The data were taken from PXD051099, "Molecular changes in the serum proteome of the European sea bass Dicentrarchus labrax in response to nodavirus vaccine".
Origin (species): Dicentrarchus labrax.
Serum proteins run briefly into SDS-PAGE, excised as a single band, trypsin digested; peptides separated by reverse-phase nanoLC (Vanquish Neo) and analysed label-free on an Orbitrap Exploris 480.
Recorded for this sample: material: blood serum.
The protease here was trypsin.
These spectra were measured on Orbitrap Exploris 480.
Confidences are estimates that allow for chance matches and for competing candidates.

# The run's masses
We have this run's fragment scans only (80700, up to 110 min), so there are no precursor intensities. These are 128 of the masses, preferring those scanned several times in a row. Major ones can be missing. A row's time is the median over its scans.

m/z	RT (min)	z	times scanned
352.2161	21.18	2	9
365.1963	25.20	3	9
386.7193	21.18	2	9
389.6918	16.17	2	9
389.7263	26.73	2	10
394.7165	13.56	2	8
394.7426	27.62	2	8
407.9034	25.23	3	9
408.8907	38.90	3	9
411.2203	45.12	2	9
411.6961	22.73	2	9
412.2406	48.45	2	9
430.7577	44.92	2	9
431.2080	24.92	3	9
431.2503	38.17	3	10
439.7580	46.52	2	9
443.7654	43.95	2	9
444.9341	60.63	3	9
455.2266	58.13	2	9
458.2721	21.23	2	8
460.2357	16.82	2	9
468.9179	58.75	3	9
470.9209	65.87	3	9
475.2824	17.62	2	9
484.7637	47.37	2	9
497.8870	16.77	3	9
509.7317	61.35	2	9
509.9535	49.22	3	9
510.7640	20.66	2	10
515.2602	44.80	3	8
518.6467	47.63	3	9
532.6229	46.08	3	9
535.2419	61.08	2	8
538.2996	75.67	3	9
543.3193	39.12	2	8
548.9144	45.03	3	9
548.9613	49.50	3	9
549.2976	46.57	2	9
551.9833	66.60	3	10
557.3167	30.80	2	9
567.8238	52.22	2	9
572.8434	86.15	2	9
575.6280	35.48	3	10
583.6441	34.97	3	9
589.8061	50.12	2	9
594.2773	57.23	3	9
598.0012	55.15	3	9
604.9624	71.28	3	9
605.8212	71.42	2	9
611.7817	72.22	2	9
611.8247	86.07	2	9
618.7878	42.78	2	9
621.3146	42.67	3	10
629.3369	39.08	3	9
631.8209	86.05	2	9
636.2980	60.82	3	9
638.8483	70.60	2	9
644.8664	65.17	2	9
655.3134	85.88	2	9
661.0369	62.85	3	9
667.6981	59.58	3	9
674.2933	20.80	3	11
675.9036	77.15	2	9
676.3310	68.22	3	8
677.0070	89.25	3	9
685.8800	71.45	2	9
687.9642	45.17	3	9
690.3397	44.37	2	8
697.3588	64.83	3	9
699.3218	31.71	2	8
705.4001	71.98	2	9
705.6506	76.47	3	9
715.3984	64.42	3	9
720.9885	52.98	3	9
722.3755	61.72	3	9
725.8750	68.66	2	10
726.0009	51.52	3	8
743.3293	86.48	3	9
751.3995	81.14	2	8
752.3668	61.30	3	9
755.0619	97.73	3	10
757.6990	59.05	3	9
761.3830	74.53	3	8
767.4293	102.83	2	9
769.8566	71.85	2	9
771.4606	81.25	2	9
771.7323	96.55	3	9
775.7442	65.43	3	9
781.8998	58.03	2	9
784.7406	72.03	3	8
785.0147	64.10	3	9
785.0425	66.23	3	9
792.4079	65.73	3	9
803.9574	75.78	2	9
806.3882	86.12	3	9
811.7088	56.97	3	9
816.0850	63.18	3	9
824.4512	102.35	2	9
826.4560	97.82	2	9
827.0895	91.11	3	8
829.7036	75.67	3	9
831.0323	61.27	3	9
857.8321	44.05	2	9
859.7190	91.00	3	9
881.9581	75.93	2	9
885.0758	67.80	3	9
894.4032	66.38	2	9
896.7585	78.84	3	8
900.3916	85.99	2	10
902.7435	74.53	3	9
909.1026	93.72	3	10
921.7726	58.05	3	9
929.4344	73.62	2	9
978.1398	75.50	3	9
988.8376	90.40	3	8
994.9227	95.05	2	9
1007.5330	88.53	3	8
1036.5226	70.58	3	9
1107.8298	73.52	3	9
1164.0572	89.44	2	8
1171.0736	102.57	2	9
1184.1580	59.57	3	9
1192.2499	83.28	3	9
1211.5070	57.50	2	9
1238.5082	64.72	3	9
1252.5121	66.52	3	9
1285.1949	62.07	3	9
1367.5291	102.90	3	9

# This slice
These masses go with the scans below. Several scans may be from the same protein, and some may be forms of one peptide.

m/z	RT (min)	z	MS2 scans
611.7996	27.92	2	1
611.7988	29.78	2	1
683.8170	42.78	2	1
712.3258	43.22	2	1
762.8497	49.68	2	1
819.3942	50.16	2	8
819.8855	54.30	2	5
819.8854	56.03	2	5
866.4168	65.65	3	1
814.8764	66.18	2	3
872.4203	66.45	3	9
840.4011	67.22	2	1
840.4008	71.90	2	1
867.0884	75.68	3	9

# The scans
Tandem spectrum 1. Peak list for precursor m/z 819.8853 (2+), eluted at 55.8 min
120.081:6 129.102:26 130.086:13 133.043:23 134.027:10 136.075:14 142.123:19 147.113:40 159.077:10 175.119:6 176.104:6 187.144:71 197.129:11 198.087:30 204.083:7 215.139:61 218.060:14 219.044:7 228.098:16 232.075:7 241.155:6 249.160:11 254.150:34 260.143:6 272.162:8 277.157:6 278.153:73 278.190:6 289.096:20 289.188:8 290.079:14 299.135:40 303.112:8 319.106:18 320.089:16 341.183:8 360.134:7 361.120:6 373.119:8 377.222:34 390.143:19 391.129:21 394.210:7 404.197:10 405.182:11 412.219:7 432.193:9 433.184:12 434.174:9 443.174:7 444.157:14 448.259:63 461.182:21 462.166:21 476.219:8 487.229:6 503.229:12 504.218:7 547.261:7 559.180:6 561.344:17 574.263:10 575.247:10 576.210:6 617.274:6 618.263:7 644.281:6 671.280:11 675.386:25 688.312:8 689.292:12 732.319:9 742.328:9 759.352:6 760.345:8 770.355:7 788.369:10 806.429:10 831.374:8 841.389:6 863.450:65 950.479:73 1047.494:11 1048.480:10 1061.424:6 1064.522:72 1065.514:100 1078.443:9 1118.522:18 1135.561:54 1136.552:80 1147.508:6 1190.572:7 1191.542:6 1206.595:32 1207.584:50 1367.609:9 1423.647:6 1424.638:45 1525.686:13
Annotated peaks: y1+ +K 147.113, y2+ +M 278.153, y3+ +V 377.222, y4+ +A 448.259, y5+ +I 561.344, y6+ +N 675.386, y7+ +M 806.429, y8+ +G 863.450, y9+ +S 950.479, y10+ +N[Deamidated] 1065.514, y11+ +A 1136.552, y12+ +A 1207.584, y13+ +C[Carbamidomethyl] 1367.609, y14+ +G 1424.638, y15+ +T 1525.686, b2+ +IT 215.139, b3+ +G 272.162, b4+ +C[Carbamidomethyl] 432.193, b5+ +A 503.229, b6+ +A 574.263, b7+ +N[Deamidated] 689.292, b11+ 1078.443, y1-H2O+ 129.102, y1-NH3+ 130.086, y2-H2O+ 260.143, y10-H2O+ 1047.494, y10-NH3+ 1048.480, y11-H2O+ 1118.522, y12-NH3+ 1190.572, b2-H2O+ 197.129, b3-H2O+ 254.150, b7-H2O+ 671.280, a2+ 187.144, a4+ 404.197, TG internal 159.077, GC[Carbamidomethyl] internal 218.060, C[Carbamidomethyl]A internal 232.075, GC[Carbamidomethyl]A internal 289.096, C[Carbamidomethyl]AA internal 303.112, TGC[Carbamidomethyl] internal 319.106, GC[Carbamidomethyl]AA internal 360.134, TGC[Carbamidomethyl]A internal 390.143, N[Deamidated]SGM internal 391.129, immonium C(cam) 133.043
Best hit: ITGC[Carbamidomethyl]AAN[Deamidated]SGMNIAVMK
Reliability: high
Protein: C1q domain-containing protein (LOC127368403, A0A8C4E9R9)

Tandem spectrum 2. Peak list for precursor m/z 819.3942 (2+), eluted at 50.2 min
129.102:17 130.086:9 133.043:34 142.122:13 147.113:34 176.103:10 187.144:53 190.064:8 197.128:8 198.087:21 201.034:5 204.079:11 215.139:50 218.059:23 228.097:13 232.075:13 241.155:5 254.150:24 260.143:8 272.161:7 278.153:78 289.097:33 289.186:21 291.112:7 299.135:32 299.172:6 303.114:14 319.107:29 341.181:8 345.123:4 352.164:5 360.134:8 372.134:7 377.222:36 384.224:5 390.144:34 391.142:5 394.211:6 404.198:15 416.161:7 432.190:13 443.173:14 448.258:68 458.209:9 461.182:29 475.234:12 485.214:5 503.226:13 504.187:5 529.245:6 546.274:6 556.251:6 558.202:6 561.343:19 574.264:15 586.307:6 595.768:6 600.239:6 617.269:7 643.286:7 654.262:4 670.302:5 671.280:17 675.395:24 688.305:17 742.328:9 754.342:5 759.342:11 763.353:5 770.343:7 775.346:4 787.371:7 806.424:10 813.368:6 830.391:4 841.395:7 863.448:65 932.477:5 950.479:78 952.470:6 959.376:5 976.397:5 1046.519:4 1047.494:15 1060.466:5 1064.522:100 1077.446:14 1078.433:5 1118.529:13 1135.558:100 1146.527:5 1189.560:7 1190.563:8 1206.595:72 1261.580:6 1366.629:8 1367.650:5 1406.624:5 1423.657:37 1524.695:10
Relative to scan 1, this peptide measures about 0.98 Da lighter. Shared peaks include that scan's y1+, y2+, y3+, y4+, y5+, y7+, y8+ and y9+. Shifted by that mass: scan 1's b7+ to 688.305, b11+ to 1077.446, y10+ to 1064.522, y11+ to 1135.558, y12+ to 1206.595.
Annotated peaks: y1+ +K 147.113, y2+ +M 278.153, y3+ +V 377.222, y4+ +A 448.258, y5+ +I 561.343, y7+ +MN 806.424, y8+ +G 863.448, y9+ +S 950.479, y10+ +N 1064.522, y11+ +A 1135.558, y12+ +A 1206.595, y13+ +C[Carbamidomethyl] 1366.629, y14+ +G 1423.657, y15+ +T 1524.695, b2+ +IT 215.139, b3+ +G 272.161, b4+ +C[Carbamidomethyl] 432.190, b5+ +A 503.226, b6+ +A 574.264, b7+ +N 688.305, b8+ +S 775.346, b11+ +GMN 1077.446, y1-H2O+ 129.102, y1-NH3+ 130.086, y2-H2O+ 260.143, y9-H2O+ 932.477, y10-H2O+ 1046.519, y10-NH3+ 1047.494, y11-NH3+ 1118.529, y12-NH3+ 1189.560, y14-NH3+ 1406.624, y15-NH3++ 754.342, b2-H2O+ 197.128, b3-H2O+ 254.150, b5-H2O+ 485.214, b6-H2O+ 556.251, b7-H2O+ 670.302, b7-NH3+ 671.280, a2+ 187.144, a4+ 404.198, a5+ 475.234, a6+ 546.274, GC[Carbamidomethyl]-CO internal 190.064, C[Carbamidomethyl]A-CO internal 204.079, GC[Carbamidomethyl] internal 218.059, C[Carbamidomethyl]A internal 232.075, GC[Carbamidomethyl]A internal 289.097, NIA internal 299.172, C[Carbamidomethyl]AA internal 303.114, TGC[Carbamidomethyl] internal 319.107, GC[Carbamidomethyl]AA internal 360.134, TGC[Carbamidomethyl]A internal 390.144, immonium C(cam) 133.043, y12-NH3+ iso1 1190.563
Best hit: ITGC[Carbamidomethyl]AANSGMNIAVMK
Reliability: high
Protein: C1q domain-containing protein (LOC127368403, A0A8C4E9R9)

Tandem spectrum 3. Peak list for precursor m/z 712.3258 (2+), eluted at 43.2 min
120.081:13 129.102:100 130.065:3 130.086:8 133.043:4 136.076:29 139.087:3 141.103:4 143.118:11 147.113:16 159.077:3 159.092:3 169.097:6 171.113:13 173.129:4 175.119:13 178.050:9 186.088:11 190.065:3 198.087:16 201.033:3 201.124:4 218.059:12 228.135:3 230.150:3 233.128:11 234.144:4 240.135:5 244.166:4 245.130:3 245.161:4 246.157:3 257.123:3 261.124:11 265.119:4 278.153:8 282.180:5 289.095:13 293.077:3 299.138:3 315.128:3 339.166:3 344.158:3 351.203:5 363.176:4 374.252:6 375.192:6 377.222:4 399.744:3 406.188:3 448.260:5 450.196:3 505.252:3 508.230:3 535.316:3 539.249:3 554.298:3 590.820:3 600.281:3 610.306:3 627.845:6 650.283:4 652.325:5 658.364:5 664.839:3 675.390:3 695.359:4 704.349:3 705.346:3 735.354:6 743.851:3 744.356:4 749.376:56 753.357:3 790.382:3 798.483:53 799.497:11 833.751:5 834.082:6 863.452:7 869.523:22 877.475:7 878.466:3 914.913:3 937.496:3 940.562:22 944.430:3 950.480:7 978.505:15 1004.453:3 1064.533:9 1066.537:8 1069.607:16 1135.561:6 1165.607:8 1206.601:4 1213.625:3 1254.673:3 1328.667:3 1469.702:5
Compared with scan 2, the neutral mass is about 214.14 Da lighter. Recurring here: scan 2's y2+, y3+, y4+, y8+, y9+, y10+, y11+ and y12+. Shifted by that mass: scan 2's b4+ to 218.059 (b2+ here), b5+ to 289.095 (b3+ here).
Annotated peaks: y1+ +K 147.113, y2+ +M 278.153, y3+ +V 377.222, y4+ +A 448.260, y6+ +NI 675.390, y8+ +GM 863.452, y9+ +S 950.480, y10+ +N 1064.533, y11+ +A 1135.561, y12+ +A 1206.601, b2+ +GC[Carbamidomethyl] 218.059, b3+ +A 289.095, y1-H2O+ 129.102, y1-NH3+ 130.086, y2-NH3+ 261.124, y6-NH3+ 658.364, a2+ 190.065, immonium C(cam) 133.043
Best hit: GC[Carbamidomethyl]AANSGMNIAVMK
Reliability: high
Protein: C1q domain-containing protein (LOC127368403, A0A8C4E9R9)

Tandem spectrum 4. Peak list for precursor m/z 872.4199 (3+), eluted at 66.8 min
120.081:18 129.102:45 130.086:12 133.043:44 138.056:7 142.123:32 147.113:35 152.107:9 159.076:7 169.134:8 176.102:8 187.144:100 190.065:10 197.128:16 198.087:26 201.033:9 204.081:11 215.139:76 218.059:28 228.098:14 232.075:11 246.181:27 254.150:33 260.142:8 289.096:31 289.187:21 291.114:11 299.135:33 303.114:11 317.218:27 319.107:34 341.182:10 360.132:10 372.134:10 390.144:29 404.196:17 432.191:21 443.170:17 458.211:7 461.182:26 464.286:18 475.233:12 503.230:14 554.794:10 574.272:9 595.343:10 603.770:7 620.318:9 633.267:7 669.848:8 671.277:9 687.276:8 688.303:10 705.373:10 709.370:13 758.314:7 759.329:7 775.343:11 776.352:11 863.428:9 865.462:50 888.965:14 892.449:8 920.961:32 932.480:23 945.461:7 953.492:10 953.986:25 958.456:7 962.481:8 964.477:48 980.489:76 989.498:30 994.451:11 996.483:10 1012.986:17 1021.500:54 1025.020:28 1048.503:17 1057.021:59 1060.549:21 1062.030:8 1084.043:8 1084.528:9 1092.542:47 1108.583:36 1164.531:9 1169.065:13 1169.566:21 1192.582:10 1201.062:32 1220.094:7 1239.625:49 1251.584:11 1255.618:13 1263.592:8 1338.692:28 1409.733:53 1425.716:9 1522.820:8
Against scan 1, this peptide measures about 976.48 Da heavier. The peaks in common include that scan's b2+, b4+, b5+, b6+ and y1+.
Annotated peaks: y1+ +K 147.113, y2+ +V 246.181, y3+ +A 317.218, y4+ +F 464.286, y6+ +NM 709.370, y8+ +GV 865.462, y9+ +N[Deamidated] 980.489, y10+ +K 1108.583, y10++ 554.794, y11+ +M 1239.625, y11++ 620.318, y12+ +V 1338.692, y12++ 669.848, y13+ +A 1409.733, y13++ 705.373, y14+ +I 1522.820, y16++ +M[Oxidation]N 892.449, y17++ +G 920.961, y18++ +S 964.477, y19++ +N 1021.500, y20++ +A 1057.021, y21++ +A 1092.542, y23++ +GC[Carbamidomethyl] 1201.062, y24++ +T 1251.584, b2+ +IT 215.139, b4+ +GC[Carbamidomethyl] 432.191, b5+ +A 503.230, b6+ +A 574.272, b7+ +N 688.303, b8+ +S 775.343, y1-H2O+ 129.102, y1-NH3+ 130.086, y17-CH4SO++ 888.965, y18-CH4SO++ 932.480, y19-CH4SO++ 989.498, y19-NH3++ 1012.986, y20-CH4SO++ 1025.020, y20-NH3++ 1048.503, y23-CH4SO++ 1169.065, b2-H2O+ 197.128, b3-H2O+ 254.150, b7-NH3+ 671.277, b8-NH3+ 758.314, a2+ 187.144, a4+ 404.196, a5+ 475.233, TG internal 159.076, GC[Carbamidomethyl]-CO internal 190.065, C[Carbamidomethyl]A-CO internal 204.081, GC[Carbamidomethyl] internal 218.059, C[Carbamidomethyl]A internal 232.075, MK internal 260.142, GC[Carbamidomethyl]A internal 289.096, C[Carbamidomethyl]AA internal 303.114, TGC[Carbamidomethyl] internal 319.107, GC[Carbamidomethyl]AA internal 360.132, TGC[Carbamidomethyl]A internal 390.144, immonium F 120.081, immonium C(cam) 133.043, b8+ iso1 776.352, y23-CH4SO++ iso1 1169.566
Best hit: ITGC[Carbamidomethyl]AANSGM[Oxidation]NIAVMKN[Deamidated]GVNMFAVK
Reliability: high
Protein: C1q domain-containing protein (LOC127368403, A0A8C4E9R9)

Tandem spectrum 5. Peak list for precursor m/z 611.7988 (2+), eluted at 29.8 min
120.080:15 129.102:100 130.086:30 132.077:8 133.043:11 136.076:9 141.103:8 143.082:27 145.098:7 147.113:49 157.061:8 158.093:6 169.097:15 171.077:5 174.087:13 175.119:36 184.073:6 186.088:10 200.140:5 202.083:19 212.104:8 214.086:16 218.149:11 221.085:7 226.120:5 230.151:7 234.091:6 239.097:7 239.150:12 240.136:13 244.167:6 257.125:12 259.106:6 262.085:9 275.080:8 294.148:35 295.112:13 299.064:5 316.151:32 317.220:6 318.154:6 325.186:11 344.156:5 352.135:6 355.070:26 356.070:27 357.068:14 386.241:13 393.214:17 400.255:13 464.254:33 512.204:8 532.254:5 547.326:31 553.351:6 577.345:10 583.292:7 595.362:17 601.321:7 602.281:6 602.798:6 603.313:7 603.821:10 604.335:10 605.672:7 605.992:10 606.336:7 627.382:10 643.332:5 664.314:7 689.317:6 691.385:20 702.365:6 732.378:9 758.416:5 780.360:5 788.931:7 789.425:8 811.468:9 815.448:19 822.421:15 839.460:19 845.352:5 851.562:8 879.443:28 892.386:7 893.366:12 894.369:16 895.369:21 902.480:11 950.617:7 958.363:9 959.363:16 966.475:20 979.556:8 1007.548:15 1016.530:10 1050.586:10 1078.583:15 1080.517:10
Annotated peaks: y1+ +K 147.113, y2+ +M[Oxidation] 294.148, y3+ +V 393.214, y4+ +A 464.254, y6+ +NI 691.385, y7+ +M 822.421, y8+ +G 879.443, y9+ +S 966.475, y10+ +N 1080.517, b2+ +AA 143.082, b3+ +N 257.125, b4+ +S 344.156, y1-H2O+ 129.102, y1-NH3+ 130.086, y2-CH4SO+ 230.151, y4-CH4SO+ 400.255, y6-CH4SO+ 627.382, y8-CH4SO+ 815.448, y9-CH4SO+ 902.480, y10-NH3++ 532.254, p-H2O++ 602.798, NSG internal 259.106
Best hit: AANSGMNIAVM[Oxidation]K
Reliability: high
Protein: C1q domain-containing protein (LOC127368403, A0A8C4E9R9)

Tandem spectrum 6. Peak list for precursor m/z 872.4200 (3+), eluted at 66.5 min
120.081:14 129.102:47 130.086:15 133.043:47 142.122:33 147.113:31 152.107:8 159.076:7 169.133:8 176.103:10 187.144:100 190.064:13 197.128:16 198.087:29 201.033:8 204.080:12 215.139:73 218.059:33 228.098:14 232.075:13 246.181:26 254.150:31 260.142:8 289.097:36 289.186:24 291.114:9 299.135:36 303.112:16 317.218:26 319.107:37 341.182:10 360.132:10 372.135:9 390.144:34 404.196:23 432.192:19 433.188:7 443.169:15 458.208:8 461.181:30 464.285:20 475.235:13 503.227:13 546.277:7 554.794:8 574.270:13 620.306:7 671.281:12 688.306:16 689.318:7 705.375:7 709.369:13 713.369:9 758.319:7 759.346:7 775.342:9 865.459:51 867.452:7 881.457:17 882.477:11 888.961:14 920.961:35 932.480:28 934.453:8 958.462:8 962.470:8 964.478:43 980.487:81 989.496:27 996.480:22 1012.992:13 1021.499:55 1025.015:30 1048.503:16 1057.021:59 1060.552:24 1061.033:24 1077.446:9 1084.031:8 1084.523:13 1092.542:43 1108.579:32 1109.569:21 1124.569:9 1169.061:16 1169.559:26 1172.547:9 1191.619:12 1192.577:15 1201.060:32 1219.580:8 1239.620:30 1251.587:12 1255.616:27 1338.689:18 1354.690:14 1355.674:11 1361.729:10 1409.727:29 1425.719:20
Same precursor as scan 4 and at about the same time. Recurring here: scan 4's y13++, y17++, y18++, y19++, y20++, y21++, y23++ and y24++.
Annotated peaks: y1+ +K 147.113, y2+ +V 246.181, y3+ +A 317.218, y4+ +F 464.285, y6+ +NM 709.369, y8+ +GV 865.459, y9+ +N[Deamidated] 980.487, y10+ +K 1108.579, y10++ 554.794, y11+ +M 1239.620, y12+ +V 1338.689, y13+ +A 1409.727, y13++ 705.375, y17++ 920.961, y18++ +S 964.478, y19++ +N 1021.499, y20++ +A 1057.021, y21++ +A 1092.542, y22++ +C[Carbamidomethyl] 1172.547, y23++ +G 1201.060, y24++ +T 1251.587, b2+ +IT 215.139, b4+ +GC[Carbamidomethyl] 432.192, b5+ +A 503.227, b6+ +A 574.270, b7+ +N 688.306, b8+ +S 775.342, y1-H2O+ 129.102, y1-NH3+ 130.086, y10-NH3++ 546.277, y17-CH4SO++ 888.961, y18-CH4SO++ 932.480, y19-CH4SO++ 989.496, y19-NH3++ 1012.992, y20-CH4SO++ 1025.015, y20-NH3++ 1048.503, y21-NH3++ 1084.031, y23-CH4SO++ 1169.061, y24-CH4SO++ 1219.580, b2-H2O+ 197.128, b3-H2O+ 254.150, b7-NH3+ 671.281, b8-NH3+ 758.319, a2+ 187.144, a4+ 404.196, a5+ 475.235, TG internal 159.076, GC[Carbamidomethyl]-CO internal 190.064, C[Carbamidomethyl]A-CO internal 204.080, GC[Carbamidomethyl] internal 218.059, C[Carbamidomethyl]A internal 232.075, MK internal 260.142, GC[Carbamidomethyl]A internal 289.097, C[Carbamidomethyl]AA internal 303.112, TGC[Carbamidomethyl] internal 319.107, GC[Carbamidomethyl]AA internal 360.132, TGC[Carbamidomethyl]A internal 390.144, immonium F 120.081, immonium C(cam) 133.043, y21-NH3++ iso1 1084.523, y23-CH4SO++ iso1 1169.559
Best hit: ITGC[Carbamidomethyl]AANSGM[Oxidation]NIAVMKN[Deamidated]GVNMFAVK
Reliability: low
Other contenders: ITGC[Carbamidomethyl]AANSGMNIAVM[Oxidation]KN[Deamidated]GVNMFAVK - low
Positional isomers that this scan does not fully resolve.
Protein: C1q domain-containing protein (LOC127368403, A0A8C4E9R9)

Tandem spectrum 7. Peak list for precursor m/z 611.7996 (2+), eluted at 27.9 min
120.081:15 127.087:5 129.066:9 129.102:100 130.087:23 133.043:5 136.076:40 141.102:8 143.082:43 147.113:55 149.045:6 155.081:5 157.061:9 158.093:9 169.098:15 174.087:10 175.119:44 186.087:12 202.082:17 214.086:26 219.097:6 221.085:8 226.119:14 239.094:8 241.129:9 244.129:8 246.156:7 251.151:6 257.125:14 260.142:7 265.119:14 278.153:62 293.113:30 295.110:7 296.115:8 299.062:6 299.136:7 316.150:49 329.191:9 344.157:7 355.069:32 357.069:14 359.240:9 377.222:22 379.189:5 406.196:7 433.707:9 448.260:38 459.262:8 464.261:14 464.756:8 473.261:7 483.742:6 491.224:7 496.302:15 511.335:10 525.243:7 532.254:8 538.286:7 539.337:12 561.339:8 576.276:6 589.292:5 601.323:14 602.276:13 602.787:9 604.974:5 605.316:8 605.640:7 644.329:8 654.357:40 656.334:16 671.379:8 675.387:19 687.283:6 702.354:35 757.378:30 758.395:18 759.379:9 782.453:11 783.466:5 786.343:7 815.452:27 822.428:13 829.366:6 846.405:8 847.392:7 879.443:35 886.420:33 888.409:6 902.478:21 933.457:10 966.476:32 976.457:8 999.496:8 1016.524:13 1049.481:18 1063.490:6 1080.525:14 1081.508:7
The same precursor as scan 5, but 2 min earlier. A modification may sit on another residue here, which would move the fragments between the two sites. The peaks in common include that scan's b2+, b3+, b4+, y1+, y7+, y8+, y9+ and y10+.
Annotated peaks: y1+ +K 147.113, y2+ +M 278.153, y3+ +V 377.222, y4+ +A 448.260, y5+ +I 561.339, y6+ +N 675.387, y7+ +M[Oxidation] 822.428, y8+ +G 879.443, y9+ +S 966.476, y9++ 483.742, y10+ +N 1080.525, y11++ +A 576.276, b2+ +AA 143.082, b3+ +N 257.125, b4+ +S 344.157, y1-H2O+ 129.102, y1-NH3+ 130.087, y2-H2O+ 260.142, y9-CH4SO+ 902.478, y10-CH4SO+ 1016.524, y10-NH3+ 1063.490, y10-NH3++ 532.254
Best hit: AANSGM[Oxidation]NIAVMK
Reliability: high
Protein: C1q domain-containing protein (LOC127368403, A0A8C4E9R9)

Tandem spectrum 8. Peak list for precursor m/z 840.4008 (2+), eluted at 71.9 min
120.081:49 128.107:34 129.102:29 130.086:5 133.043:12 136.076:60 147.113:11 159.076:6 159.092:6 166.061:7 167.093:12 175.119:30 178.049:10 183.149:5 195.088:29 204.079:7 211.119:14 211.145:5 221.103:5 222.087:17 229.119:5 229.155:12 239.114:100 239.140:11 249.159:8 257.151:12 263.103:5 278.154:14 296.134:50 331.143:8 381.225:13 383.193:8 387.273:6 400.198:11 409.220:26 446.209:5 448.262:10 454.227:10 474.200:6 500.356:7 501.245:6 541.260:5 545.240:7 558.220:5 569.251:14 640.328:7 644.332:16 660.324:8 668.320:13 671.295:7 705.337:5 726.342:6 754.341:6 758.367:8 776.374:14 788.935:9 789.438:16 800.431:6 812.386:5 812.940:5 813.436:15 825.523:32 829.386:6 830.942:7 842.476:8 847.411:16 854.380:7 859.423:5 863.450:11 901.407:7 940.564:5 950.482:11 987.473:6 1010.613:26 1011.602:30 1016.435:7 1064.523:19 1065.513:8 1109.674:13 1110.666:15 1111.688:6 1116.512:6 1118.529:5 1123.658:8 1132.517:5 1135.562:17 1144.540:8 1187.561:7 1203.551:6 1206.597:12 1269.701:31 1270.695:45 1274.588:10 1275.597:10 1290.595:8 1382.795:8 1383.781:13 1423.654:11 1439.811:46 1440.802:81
Annotated peaks: y1+ +K 147.113, y2+ +M 278.154, y4+ +AV 448.262, y8+ 863.450, y9+ +S 950.482, y10+ +N 1064.523, y11+ +A 1135.562, y12+ +A 1206.597, y14+ +GC[Carbamidomethyl] 1423.654, b2+ +[Acetyl]-IT 257.151, b4+ +GC[Carbamidomethyl] 474.200, b5+ +A 545.240, y1-H2O+ 129.102, y1-NH3+ 130.086, y11-NH3+ 1118.529, y15-NH3++ 754.341, b2-H2O+ 239.140, a1+ 128.107, a2+ 229.155, a4+ 446.209, immonium C(cam) 133.043
Best hit: [Acetyl]-ITGC[Carbamidomethyl]AANSGMNIAVMK
Reliability: very low
Protein: C1q domain-containing protein (LOC127368403, A0A8C4E9R9), if the peptide is right

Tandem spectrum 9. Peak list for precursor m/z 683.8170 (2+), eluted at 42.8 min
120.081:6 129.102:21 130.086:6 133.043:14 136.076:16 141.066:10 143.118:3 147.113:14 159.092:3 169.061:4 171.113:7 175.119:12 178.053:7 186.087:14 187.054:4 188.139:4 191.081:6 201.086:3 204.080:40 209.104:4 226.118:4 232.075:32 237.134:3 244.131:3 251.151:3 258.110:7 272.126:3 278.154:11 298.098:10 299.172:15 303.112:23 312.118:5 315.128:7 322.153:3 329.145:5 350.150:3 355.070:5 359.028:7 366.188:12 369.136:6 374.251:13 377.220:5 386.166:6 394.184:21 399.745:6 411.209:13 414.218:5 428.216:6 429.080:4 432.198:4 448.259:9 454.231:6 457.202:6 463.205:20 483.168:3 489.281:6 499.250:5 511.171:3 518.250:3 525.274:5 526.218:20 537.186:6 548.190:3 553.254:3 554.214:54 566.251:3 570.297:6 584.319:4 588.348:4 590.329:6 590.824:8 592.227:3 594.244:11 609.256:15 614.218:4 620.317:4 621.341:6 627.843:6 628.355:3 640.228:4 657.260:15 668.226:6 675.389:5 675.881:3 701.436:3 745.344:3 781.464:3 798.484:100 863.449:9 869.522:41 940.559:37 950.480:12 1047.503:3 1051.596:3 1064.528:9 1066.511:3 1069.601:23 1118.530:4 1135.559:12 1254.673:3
Relative to scan 3, this peptide measures about 57.02 Da lighter. Shared peaks include that scan's y2+, y3+, y4+, y6+, y8+, y9+, y10+ and y11+. Shifted by that mass: scan 3's b3+ to 232.075 (b2+ here).
Annotated peaks: y1+ +K 147.113, y2+ +M 278.154, y3+ +V 377.220, y4+ +A 448.259, y6+ +NI 675.389, y8+ +GM 863.449, y9+ +S 950.480, y10+ +N 1064.528, y11+ +A 1135.559, b2+ +C[Carbamidomethyl]A 232.075, b3+ +A 303.112, y1-H2O+ 129.102, y1-NH3+ 130.086, y10-NH3+ 1047.503, y11-NH3+ 1118.530, a1+ 133.043, a2+ 204.080, NIA internal 299.172
Best hit: C[Carbamidomethyl]AANSGMNIAVMK
Reliability: high
Protein: C1q domain-containing protein (LOC127368403, A0A8C4E9R9)

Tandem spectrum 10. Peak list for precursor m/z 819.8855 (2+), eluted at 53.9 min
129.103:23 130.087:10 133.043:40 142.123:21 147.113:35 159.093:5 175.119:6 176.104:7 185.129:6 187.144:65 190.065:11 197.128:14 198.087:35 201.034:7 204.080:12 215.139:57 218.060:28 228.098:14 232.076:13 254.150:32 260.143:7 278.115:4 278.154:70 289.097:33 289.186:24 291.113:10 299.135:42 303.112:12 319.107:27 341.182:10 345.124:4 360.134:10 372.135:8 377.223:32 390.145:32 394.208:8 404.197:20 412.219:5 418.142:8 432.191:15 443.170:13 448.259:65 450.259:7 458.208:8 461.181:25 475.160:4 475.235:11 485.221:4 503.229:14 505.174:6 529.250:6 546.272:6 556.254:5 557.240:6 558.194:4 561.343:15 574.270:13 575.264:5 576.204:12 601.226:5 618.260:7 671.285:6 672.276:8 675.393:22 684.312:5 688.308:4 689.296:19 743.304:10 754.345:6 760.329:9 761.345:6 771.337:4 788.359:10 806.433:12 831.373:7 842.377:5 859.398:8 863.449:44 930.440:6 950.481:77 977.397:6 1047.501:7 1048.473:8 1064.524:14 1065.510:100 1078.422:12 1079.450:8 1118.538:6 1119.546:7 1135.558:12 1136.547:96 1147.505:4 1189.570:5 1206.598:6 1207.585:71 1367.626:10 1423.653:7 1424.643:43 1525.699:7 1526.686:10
The same precursor as scan 1, but 2 min earlier. The peaks in common include that scan's y8+, y9+, y10+, y11+, y12+, y13+, y14+ and y15+.
Annotated peaks: y1+ +K 147.113, y2+ +M 278.154, y3+ +V 377.223, y4+ +A 448.259, y5+ +I 561.343, y6+ +N 675.393, y7+ +M 806.433, y8+ +G 863.449, y9+ +S 950.481, y10+ +N[Deamidated] 1065.510, y11+ +A 1136.547, y12+ +A 1207.585, y13+ +C[Carbamidomethyl] 1367.626, y13++ 684.312, y14+ +G 1424.643, y15+ +T 1525.699, b2+ +IT 215.139, b4+ +GC[Carbamidomethyl] 432.191, b5+ +A 503.229, b6+ +A 574.270, b7+ +N[Deamidated] 689.296, b11+ 1078.422, y1-H2O+ 129.103, y1-NH3+ 130.087, y2-H2O+ 260.143, y10-H2O+ 1047.501, y10-NH3+ 1048.473, y11-H2O+ 1118.538, y12-H2O+ 1189.570, y15-H2O++ 754.345, b2-H2O+ 197.128, b3-H2O+ 254.150, b5-H2O+ 485.221, b6-H2O+ 556.254, b7-H2O+ 671.285, b7-NH3+ 672.276, a2+ 187.144, a4+ 404.197, a5+ 475.235, a6+ 546.272, IA internal 185.129, GC[Carbamidomethyl]-CO internal 190.065, C[Carbamidomethyl]A-CO internal 204.080, GC[Carbamidomethyl] internal 218.060, C[Carbamidomethyl]A internal 232.076, GC[Carbamidomethyl]A internal 289.097, C[Carbamidomethyl]AA internal 303.112, TGC[Carbamidomethyl] internal 319.107, GC[Carbamidomethyl]AA internal 360.134, TGC[Carbamidomethyl]A internal 390.145, C[Carbamidomethyl]AAN[Deamidated] internal 418.142, immonium C(cam) 133.043, y11-H2O+ iso1 1119.546
Best hit: ITGC[Carbamidomethyl]AAN[Deamidated]SGMNIAVMK
Reliability: high
Protein: C1q domain-containing protein (LOC127368403, A0A8C4E9R9)

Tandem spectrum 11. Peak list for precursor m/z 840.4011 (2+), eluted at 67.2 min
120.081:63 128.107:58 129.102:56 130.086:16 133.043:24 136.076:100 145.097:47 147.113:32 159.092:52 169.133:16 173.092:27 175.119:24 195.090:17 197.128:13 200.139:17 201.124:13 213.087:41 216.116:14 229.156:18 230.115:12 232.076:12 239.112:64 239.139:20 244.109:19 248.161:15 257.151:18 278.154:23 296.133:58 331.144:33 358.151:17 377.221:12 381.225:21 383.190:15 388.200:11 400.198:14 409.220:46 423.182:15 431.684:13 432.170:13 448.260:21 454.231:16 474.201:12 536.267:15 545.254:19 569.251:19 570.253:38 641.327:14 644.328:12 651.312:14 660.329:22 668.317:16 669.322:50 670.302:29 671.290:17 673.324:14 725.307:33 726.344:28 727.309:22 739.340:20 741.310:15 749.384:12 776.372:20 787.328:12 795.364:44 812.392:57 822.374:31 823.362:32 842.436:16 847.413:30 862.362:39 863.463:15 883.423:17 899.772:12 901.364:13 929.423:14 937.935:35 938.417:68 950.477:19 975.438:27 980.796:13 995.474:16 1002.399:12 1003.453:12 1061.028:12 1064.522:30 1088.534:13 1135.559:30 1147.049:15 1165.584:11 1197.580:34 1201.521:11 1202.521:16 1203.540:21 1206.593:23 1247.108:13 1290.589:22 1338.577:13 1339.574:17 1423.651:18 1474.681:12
Annotated peaks: y1+ +K 147.113, y2+ +M 278.154, y3+ +V 377.221, y4+ +A 448.260, y9+ 950.477, y10+ +N 1064.522, y11+ +A 1135.559, y12+ +A 1206.593, y14+ +GC[Carbamidomethyl] 1423.651, b2+ +[Acetyl]-IT 257.151, b4+ +GC[Carbamidomethyl] 474.201, y1-H2O+ 129.102, y1-NH3+ 130.086, b2-H2O+ 239.139, a1+ 128.107, a2+ 229.156, immonium C(cam) 133.043
Best hit: [Acetyl]-ITGC[Carbamidomethyl]AANSGMNIAVMK
Reliability: very low
Protein: C1q domain-containing protein (LOC127368403, A0A8C4E9R9), if the peptide is right

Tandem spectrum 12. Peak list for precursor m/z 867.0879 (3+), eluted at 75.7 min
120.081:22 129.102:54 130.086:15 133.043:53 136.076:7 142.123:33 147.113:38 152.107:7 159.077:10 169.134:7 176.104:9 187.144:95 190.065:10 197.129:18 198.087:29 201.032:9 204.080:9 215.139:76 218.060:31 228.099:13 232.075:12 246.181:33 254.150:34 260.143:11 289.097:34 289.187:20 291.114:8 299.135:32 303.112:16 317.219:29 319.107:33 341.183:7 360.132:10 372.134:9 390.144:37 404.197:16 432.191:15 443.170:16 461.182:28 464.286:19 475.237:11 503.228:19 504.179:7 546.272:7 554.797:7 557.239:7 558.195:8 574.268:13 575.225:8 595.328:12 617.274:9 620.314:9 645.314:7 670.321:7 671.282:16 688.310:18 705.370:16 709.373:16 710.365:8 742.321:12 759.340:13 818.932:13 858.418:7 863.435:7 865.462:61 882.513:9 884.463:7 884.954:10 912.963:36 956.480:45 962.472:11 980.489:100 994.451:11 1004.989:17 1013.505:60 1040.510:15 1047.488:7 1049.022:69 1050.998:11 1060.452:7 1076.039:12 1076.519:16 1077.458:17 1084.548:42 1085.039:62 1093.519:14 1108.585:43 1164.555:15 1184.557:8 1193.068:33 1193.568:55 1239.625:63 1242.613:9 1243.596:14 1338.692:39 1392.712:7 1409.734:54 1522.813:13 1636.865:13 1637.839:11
Against scan 4, this peptide measures about 16.00 Da lighter. The peaks in common include scan 4's y10+, y10++, y11+, y11++, y12+, y13+, y13++ and y14+. Moved by the same mass, divided by the ion's charge: scan 4's y16++ to 884.463, y17++ to 912.963, y18++ to 956.480, y19++ to 1013.505, y20++ to 1049.022.
Annotated peaks: y1+ +K 147.113, y2+ +V 246.181, y3+ +A 317.219, y4+ +F 464.286, y5+ +M 595.328, y6+ +N 709.373, y8+ +GV 865.462, y9+ +N[Deamidated] 980.489, y10+ +K 1108.585, y10++ 554.797, y11+ +M 1239.625, y11++ 620.314, y12+ +V 1338.692, y13+ +A 1409.734, y13++ 705.370, y14+ +I 1522.813, y15+ +N 1636.865, y15++ 818.932, y16++ +M 884.463, y17++ +G 912.963, y18++ +S 956.480, y19++ +N 1013.505, y20++ +A 1049.022, y21++ +A 1084.548, y22++ +C[Carbamidomethyl] 1164.555, y23++ +G 1193.068, y24++ +T 1243.596, b2+ +IT 215.139, b4+ +GC[Carbamidomethyl] 432.191, b5+ +A 503.228, b6+ +A 574.268, b7+ +N 688.310, b11+ 1077.458, y1-H2O+ 129.102, y1-NH3+ 130.086, y13-NH3+ 1392.712, y19-NH3++ 1004.989, y20-NH3++ 1040.510, y23-NH3++ 1184.557, b2-H2O+ 197.129, b3-H2O+ 254.150, b7-NH3+ 671.282, b20-NH3++ 994.451, a2+ 187.144, a4+ 404.197, a5+ 475.237, a6+ 546.272, TG internal 159.077, GC[Carbamidomethyl]-CO internal 190.065, C[Carbamidomethyl]A-CO internal 204.080, GC[Carbamidomethyl] internal 218.060, C[Carbamidomethyl]A internal 232.075, MK internal 260.143, GC[Carbamidomethyl]A internal 289.097, C[Carbamidomethyl]AA internal 303.112, TGC[Carbamidomethyl] internal 319.107, GC[Carbamidomethyl]AA internal 360.132, TGC[Carbamidomethyl]A internal 390.144, immonium F 120.081, immonium C(cam) 133.043, y23++ iso1 1193.568
Best hit: ITGC[Carbamidomethyl]AANSGMNIAVMKN[Deamidated]GVNMFAVK
Reliability: high
Protein: C1q domain-containing protein (LOC127368403, A0A8C4E9R9)

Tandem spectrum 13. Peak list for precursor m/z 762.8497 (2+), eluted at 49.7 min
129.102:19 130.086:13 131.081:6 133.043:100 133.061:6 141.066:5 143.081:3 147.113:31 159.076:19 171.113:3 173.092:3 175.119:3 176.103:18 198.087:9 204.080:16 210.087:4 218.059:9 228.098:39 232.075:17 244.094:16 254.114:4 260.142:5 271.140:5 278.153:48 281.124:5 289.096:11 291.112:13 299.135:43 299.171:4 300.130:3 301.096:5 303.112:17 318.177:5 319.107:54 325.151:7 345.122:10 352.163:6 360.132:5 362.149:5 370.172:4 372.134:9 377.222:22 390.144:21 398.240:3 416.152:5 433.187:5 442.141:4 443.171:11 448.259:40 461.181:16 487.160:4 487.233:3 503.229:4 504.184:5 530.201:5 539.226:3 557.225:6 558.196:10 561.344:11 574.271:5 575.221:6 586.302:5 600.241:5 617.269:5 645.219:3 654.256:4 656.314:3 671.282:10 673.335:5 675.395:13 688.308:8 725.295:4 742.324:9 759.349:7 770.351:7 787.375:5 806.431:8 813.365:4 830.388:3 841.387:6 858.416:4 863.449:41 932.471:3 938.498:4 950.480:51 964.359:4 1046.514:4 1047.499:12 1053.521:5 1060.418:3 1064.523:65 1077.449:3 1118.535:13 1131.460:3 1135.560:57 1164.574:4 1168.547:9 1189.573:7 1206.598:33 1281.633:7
Relative to scan 3, this peptide measures about 101.05 Da heavier. The peaks in common include scan 3's y2+, y3+, y4+, y8+, y9+, y10+, y11+ and y12+. Shifted by that mass: scan 3's b2+ to 319.107 (b3+ here), b3+ to 390.144 (b4+ here).
Annotated peaks: y1+ +K 147.113, y2+ +M 278.153, y3+ +V 377.222, y4+ +A 448.259, y5+ +I 561.344, y7+ +MN 806.431, y8+ +G 863.449, y9+ +S 950.480, y10+ +N 1064.523, y11+ +A 1135.560, y12+ +A 1206.598, b2+ +TG 159.076, b3+ +C[Carbamidomethyl] 319.107, b4+ +A 390.144, b5+ +A 461.181, b6+ +N 575.221, b10+ 964.359, b11+ +I 1077.449, y1-H2O+ 129.102, y1-NH3+ 130.086, y2-H2O+ 260.142, y9-H2O+ 932.471, y10-H2O+ 1046.514, y10-NH3+ 1047.499, y11-NH3+ 1118.535, y12-NH3+ 1189.573, b2-H2O+ 141.066, b3-H2O+ 301.096, b4-H2O+ 372.134, b5-H2O+ 443.171, b6-NH3+ 558.196, b11-NH3+ 1060.418, b12-NH3+ 1131.460, a2+ 131.081, a3+ 291.112, a4+ 362.149, a5+ 433.187, AA internal 143.081, AV internal 171.113, C[Carbamidomethyl]A-CO internal 204.080, GC[Carbamidomethyl] internal 218.059, C[Carbamidomethyl]A internal 232.075, GC[Carbamidomethyl]A internal 289.096, NIA internal 299.171, C[Carbamidomethyl]AA internal 303.112, GC[Carbamidomethyl]AA internal 360.132, NIAV internal 398.240, immonium C(cam) 133.043
Best hit: TGC[Carbamidomethyl]AANSGMNIAVMK
Reliability: high
Protein: C1q domain-containing protein (LOC127368403, A0A8C4E9R9)

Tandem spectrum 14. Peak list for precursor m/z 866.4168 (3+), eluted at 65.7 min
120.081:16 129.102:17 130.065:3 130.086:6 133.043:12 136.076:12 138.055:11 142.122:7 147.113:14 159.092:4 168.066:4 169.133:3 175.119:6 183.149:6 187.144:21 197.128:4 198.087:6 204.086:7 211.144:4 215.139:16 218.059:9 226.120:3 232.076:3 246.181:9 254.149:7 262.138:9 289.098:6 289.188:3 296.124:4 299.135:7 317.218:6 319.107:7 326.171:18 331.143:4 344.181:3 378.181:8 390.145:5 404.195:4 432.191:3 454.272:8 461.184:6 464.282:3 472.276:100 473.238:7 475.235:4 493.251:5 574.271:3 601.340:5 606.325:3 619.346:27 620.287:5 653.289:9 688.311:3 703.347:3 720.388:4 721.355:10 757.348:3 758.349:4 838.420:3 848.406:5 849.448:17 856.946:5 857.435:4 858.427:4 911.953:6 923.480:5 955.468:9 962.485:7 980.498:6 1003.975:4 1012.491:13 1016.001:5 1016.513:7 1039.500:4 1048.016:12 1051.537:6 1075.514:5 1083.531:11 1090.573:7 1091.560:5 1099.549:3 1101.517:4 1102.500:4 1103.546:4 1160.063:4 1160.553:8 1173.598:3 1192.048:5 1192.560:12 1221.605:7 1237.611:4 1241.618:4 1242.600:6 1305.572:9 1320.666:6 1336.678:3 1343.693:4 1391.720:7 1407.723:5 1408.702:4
Annotated peaks: y1+ +K 147.113, y2+ +V 246.181, y3+ +A 317.218, y4+ +F 464.282, y9+ 962.485, y10+ +K 1090.573, y11+ +M 1221.605, y12+ +V 1320.666, y13+ +A 1391.720, y17++ 911.953, y18++ +S 955.468, y19++ +N 1012.491, y20++ +A 1048.016, y21++ +A 1083.531, y23++ +GC[Carbamidomethyl] 1192.048, b2+ +IT 215.139, b4+ +GC[Carbamidomethyl] 432.191, b6+ +AA 574.271, b7+ +N 688.311, y1-H2O+ 129.102, y1-NH3+ 130.086, y19-CH4SO++ 980.498, y19-NH3++ 1003.975, y20-NH3++ 1039.500, y23-CH4SO++ 1160.063, b2-H2O+ 197.128, b3-H2O+ 254.149, a2+ 187.144, a4+ 404.195, GC[Carbamidomethyl]A internal 289.098, TGC[Carbamidomethyl] internal 319.107, TGC[Carbamidomethyl]A internal 390.145, immonium F 120.081, immonium C(cam) 133.043, y23++ iso1 1192.560
Best hit: ITGC[Carbamidomethyl]AANSGM[Oxidation]NIAVMKNGVN[Ammonia-loss]MFAVK
Reliability: very low
Other contenders: ITGC[Carbamidomethyl]AANSGM[Oxidation]NIAVMKN[Ammonia-loss]GVNMFAVK - very low; ITGC[Carbamidomethyl]AANSGMNIAVM[Oxidation]KN[Ammonia-loss]GVNMFAVK - very low
Positional isomers that this scan does not fully resolve.
Protein: C1q domain-containing protein (LOC127368403, A0A8C4E9R9), if the peptide is right

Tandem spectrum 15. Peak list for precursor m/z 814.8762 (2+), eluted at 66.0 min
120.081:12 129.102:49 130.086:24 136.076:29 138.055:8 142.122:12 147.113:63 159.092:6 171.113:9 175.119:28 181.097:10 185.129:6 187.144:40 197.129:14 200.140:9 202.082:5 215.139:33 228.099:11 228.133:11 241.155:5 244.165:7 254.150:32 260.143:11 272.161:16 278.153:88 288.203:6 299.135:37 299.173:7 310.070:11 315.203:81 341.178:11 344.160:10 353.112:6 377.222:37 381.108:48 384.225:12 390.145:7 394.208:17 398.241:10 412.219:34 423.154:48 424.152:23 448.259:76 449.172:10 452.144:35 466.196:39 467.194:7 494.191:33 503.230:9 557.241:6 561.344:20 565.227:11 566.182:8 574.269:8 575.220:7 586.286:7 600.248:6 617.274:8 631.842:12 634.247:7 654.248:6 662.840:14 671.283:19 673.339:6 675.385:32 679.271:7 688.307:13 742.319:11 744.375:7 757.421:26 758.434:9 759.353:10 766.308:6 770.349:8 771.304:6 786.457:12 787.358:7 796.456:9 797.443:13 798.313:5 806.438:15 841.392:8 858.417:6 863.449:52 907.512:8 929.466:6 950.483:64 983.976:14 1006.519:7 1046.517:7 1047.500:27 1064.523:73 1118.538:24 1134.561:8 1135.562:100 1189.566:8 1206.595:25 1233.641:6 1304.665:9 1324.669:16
Relative to scan 2, the neutral mass is about 9.04 Da lighter. Shared peaks include that scan's y3+, y4+, y5+, y8+, y9+, y10+, y11+ and y12+. Shifted by that mass: that scan's b4+ to 423.154, b5+ to 494.191, b6+ to 565.227, b7+ to 679.271, b8+ to 766.308.
Annotated peaks: y1+ +K 147.113, y2+ +M 278.153, y3+ +V 377.222, y4+ +A 448.259, y5+ +I 561.344, y6+ +N 675.385, y8+ +GM 863.449, y9+ +S 950.483, y10+ +N 1064.523, y11+ +A 1135.562, y12+ +A 1206.595, b2+ +IT 215.139, b3+ +G 272.161, b4+ +C[Trioxidation] 423.154, b5+ +A 494.191, b6+ +A 565.227, b7+ +N 679.271, b8+ +S 766.308, y1-H2O+ 129.102, y1-NH3+ 130.086, y2-H2O+ 260.143, y10-H2O+ 1046.517, y10-NH3+ 1047.500, y11-NH3+ 1118.538, y12-NH3+ 1189.566, b2-H2O+ 197.129, b3-H2O+ 254.150, a2+ 187.144, a3+ 244.165, a5+ 466.196, AV internal 171.113, IA internal 185.129, NI-CO internal 200.140, NS internal 202.082, NI internal 228.133, NIA internal 299.173, TGC[Trioxidation] internal 310.070, AANS internal 344.160, TGC[Trioxidation]A internal 381.108, NSGM internal 390.145, NIAV internal 398.241
Best hit: ITGC[Trioxidation]AANSGMNIAVMK
Reliability: fairly high
Protein: C1q domain-containing protein (LOC127368403, A0A8C4E9R9)

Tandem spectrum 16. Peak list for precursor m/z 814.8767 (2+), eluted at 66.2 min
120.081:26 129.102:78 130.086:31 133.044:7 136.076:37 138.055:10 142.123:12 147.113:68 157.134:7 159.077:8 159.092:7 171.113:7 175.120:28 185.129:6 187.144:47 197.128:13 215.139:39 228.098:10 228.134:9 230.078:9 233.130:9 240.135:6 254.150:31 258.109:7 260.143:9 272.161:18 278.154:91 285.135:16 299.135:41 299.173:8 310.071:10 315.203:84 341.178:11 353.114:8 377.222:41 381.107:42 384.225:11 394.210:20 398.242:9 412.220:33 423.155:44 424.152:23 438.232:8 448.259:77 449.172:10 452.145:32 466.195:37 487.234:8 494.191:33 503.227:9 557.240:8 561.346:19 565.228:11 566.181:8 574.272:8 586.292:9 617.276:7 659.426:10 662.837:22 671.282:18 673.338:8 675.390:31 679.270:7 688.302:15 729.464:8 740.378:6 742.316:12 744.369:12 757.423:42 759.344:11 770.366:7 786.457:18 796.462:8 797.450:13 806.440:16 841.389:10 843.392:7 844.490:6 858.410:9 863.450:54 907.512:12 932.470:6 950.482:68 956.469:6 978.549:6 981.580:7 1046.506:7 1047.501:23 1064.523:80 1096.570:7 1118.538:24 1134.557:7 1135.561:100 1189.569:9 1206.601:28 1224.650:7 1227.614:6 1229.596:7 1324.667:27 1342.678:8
The same precursor as scan 15 and at about the same time. The peaks in common include scan 15's y4+, y5+, y6+, y8+, y9+, y10+, y11+ and y12+.
Annotated peaks: y1+ +K 147.113, y2+ +M 278.154, y3+ +V 377.222, y4+ +A 448.259, y5+ +I 561.346, y6+ +N 675.390, y8+ +GM 863.450, y9+ +S 950.482, y10+ +N 1064.523, y11+ +A 1135.561, y12+ +A 1206.601, b2+ +IT 215.139, b3+ +G 272.161, b4+ +C[Trioxidation] 423.155, b5+ +A 494.191, b6+ +A 565.228, b7+ +N 679.270, y1-H2O+ 129.102, y1-NH3+ 130.086, y2-H2O+ 260.143, y9-H2O+ 932.470, y10-H2O+ 1046.506, y10-NH3+ 1047.501, y11-NH3+ 1118.538, y12-NH3+ 1189.569, b2-H2O+ 197.128, b3-H2O+ 254.150, a2+ 187.144, a5+ 466.195, IA-CO internal 157.134, TG internal 159.077, AV internal 171.113, IA internal 185.129, NI internal 228.134, NIA internal 299.173, TGC[Trioxidation] internal 310.071, TGC[Trioxidation]A internal 381.107, NIAV internal 398.242
Best hit: ITGC[Trioxidation]AANSGMNIAVMK
Reliability: fairly high
Protein: C1q domain-containing protein (LOC127368403, A0A8C4E9R9)

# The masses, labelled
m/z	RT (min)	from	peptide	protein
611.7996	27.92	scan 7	AANSGM[Oxidation]NIAVMK	C1q domain-containing protein (A0A8C4E9R9)
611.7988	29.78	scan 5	AANSGMNIAVM[Oxidation]K	C1q domain-containing protein (A0A8C4E9R9)
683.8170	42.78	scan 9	C[Carbamidomethyl]AANSGMNIAVMK	C1q domain-containing protein (A0A8C4E9R9)
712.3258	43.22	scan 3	GC[Carbamidomethyl]AANSGMNIAVMK	C1q domain-containing protein (A0A8C4E9R9)
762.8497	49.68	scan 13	TGC[Carbamidomethyl]AANSGMNIAVMK	C1q domain-containing protein (A0A8C4E9R9)
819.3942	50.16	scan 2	ITGC[Carbamidomethyl]AANSGMNIAVMK	C1q domain-containing protein (A0A8C4E9R9)
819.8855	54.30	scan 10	ITGC[Carbamidomethyl]AAN[Deamidated]SGMNIAVMK	C1q domain-containing protein (A0A8C4E9R9)
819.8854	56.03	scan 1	ITGC[Carbamidomethyl]AAN[Deamidated]SGMNIAVMK	C1q domain-containing protein (A0A8C4E9R9)
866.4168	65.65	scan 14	ITGC[Carbamidomethyl]AANSGM[Oxidation]NIAVMKNGVN[Ammonia-loss]MFAVK (only a guess)	C1q domain-containing protein (A0A8C4E9R9), if the peptide is right
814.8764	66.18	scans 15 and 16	ITGC[Trioxidation]AANSGMNIAVMK	C1q domain-containing protein (A0A8C4E9R9)
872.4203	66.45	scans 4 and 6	ITGC[Carbamidomethyl]AANSGM[Oxidation]NIAVMKN[Deamidated]GVNMFAVK	C1q domain-containing protein (A0A8C4E9R9)
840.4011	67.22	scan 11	[Acetyl]-ITGC[Carbamidomethyl]AANSGMNIAVMK (only a guess)	C1q domain-containing protein (A0A8C4E9R9), if the peptide is right
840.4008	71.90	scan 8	[Acetyl]-ITGC[Carbamidomethyl]AANSGMNIAVMK (only a guess)	C1q domain-containing protein (A0A8C4E9R9), if the peptide is right
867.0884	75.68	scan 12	ITGC[Carbamidomethyl]AANSGMNIAVMKN[Deamidated]GVNMFAVK	C1q domain-containing protein (A0A8C4E9R9)

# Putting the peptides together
- Scans 1, 2, 3, 4, 5, 6, 7, 9, 10, 12, 13, 15 and 16: 6 peptides of C1q domain-containing protein (LOC127368403, A0A8C4E9R9). These scans cover residues 108-132 of its 182 residues. Scans 8, 11 and 14 may belong here too.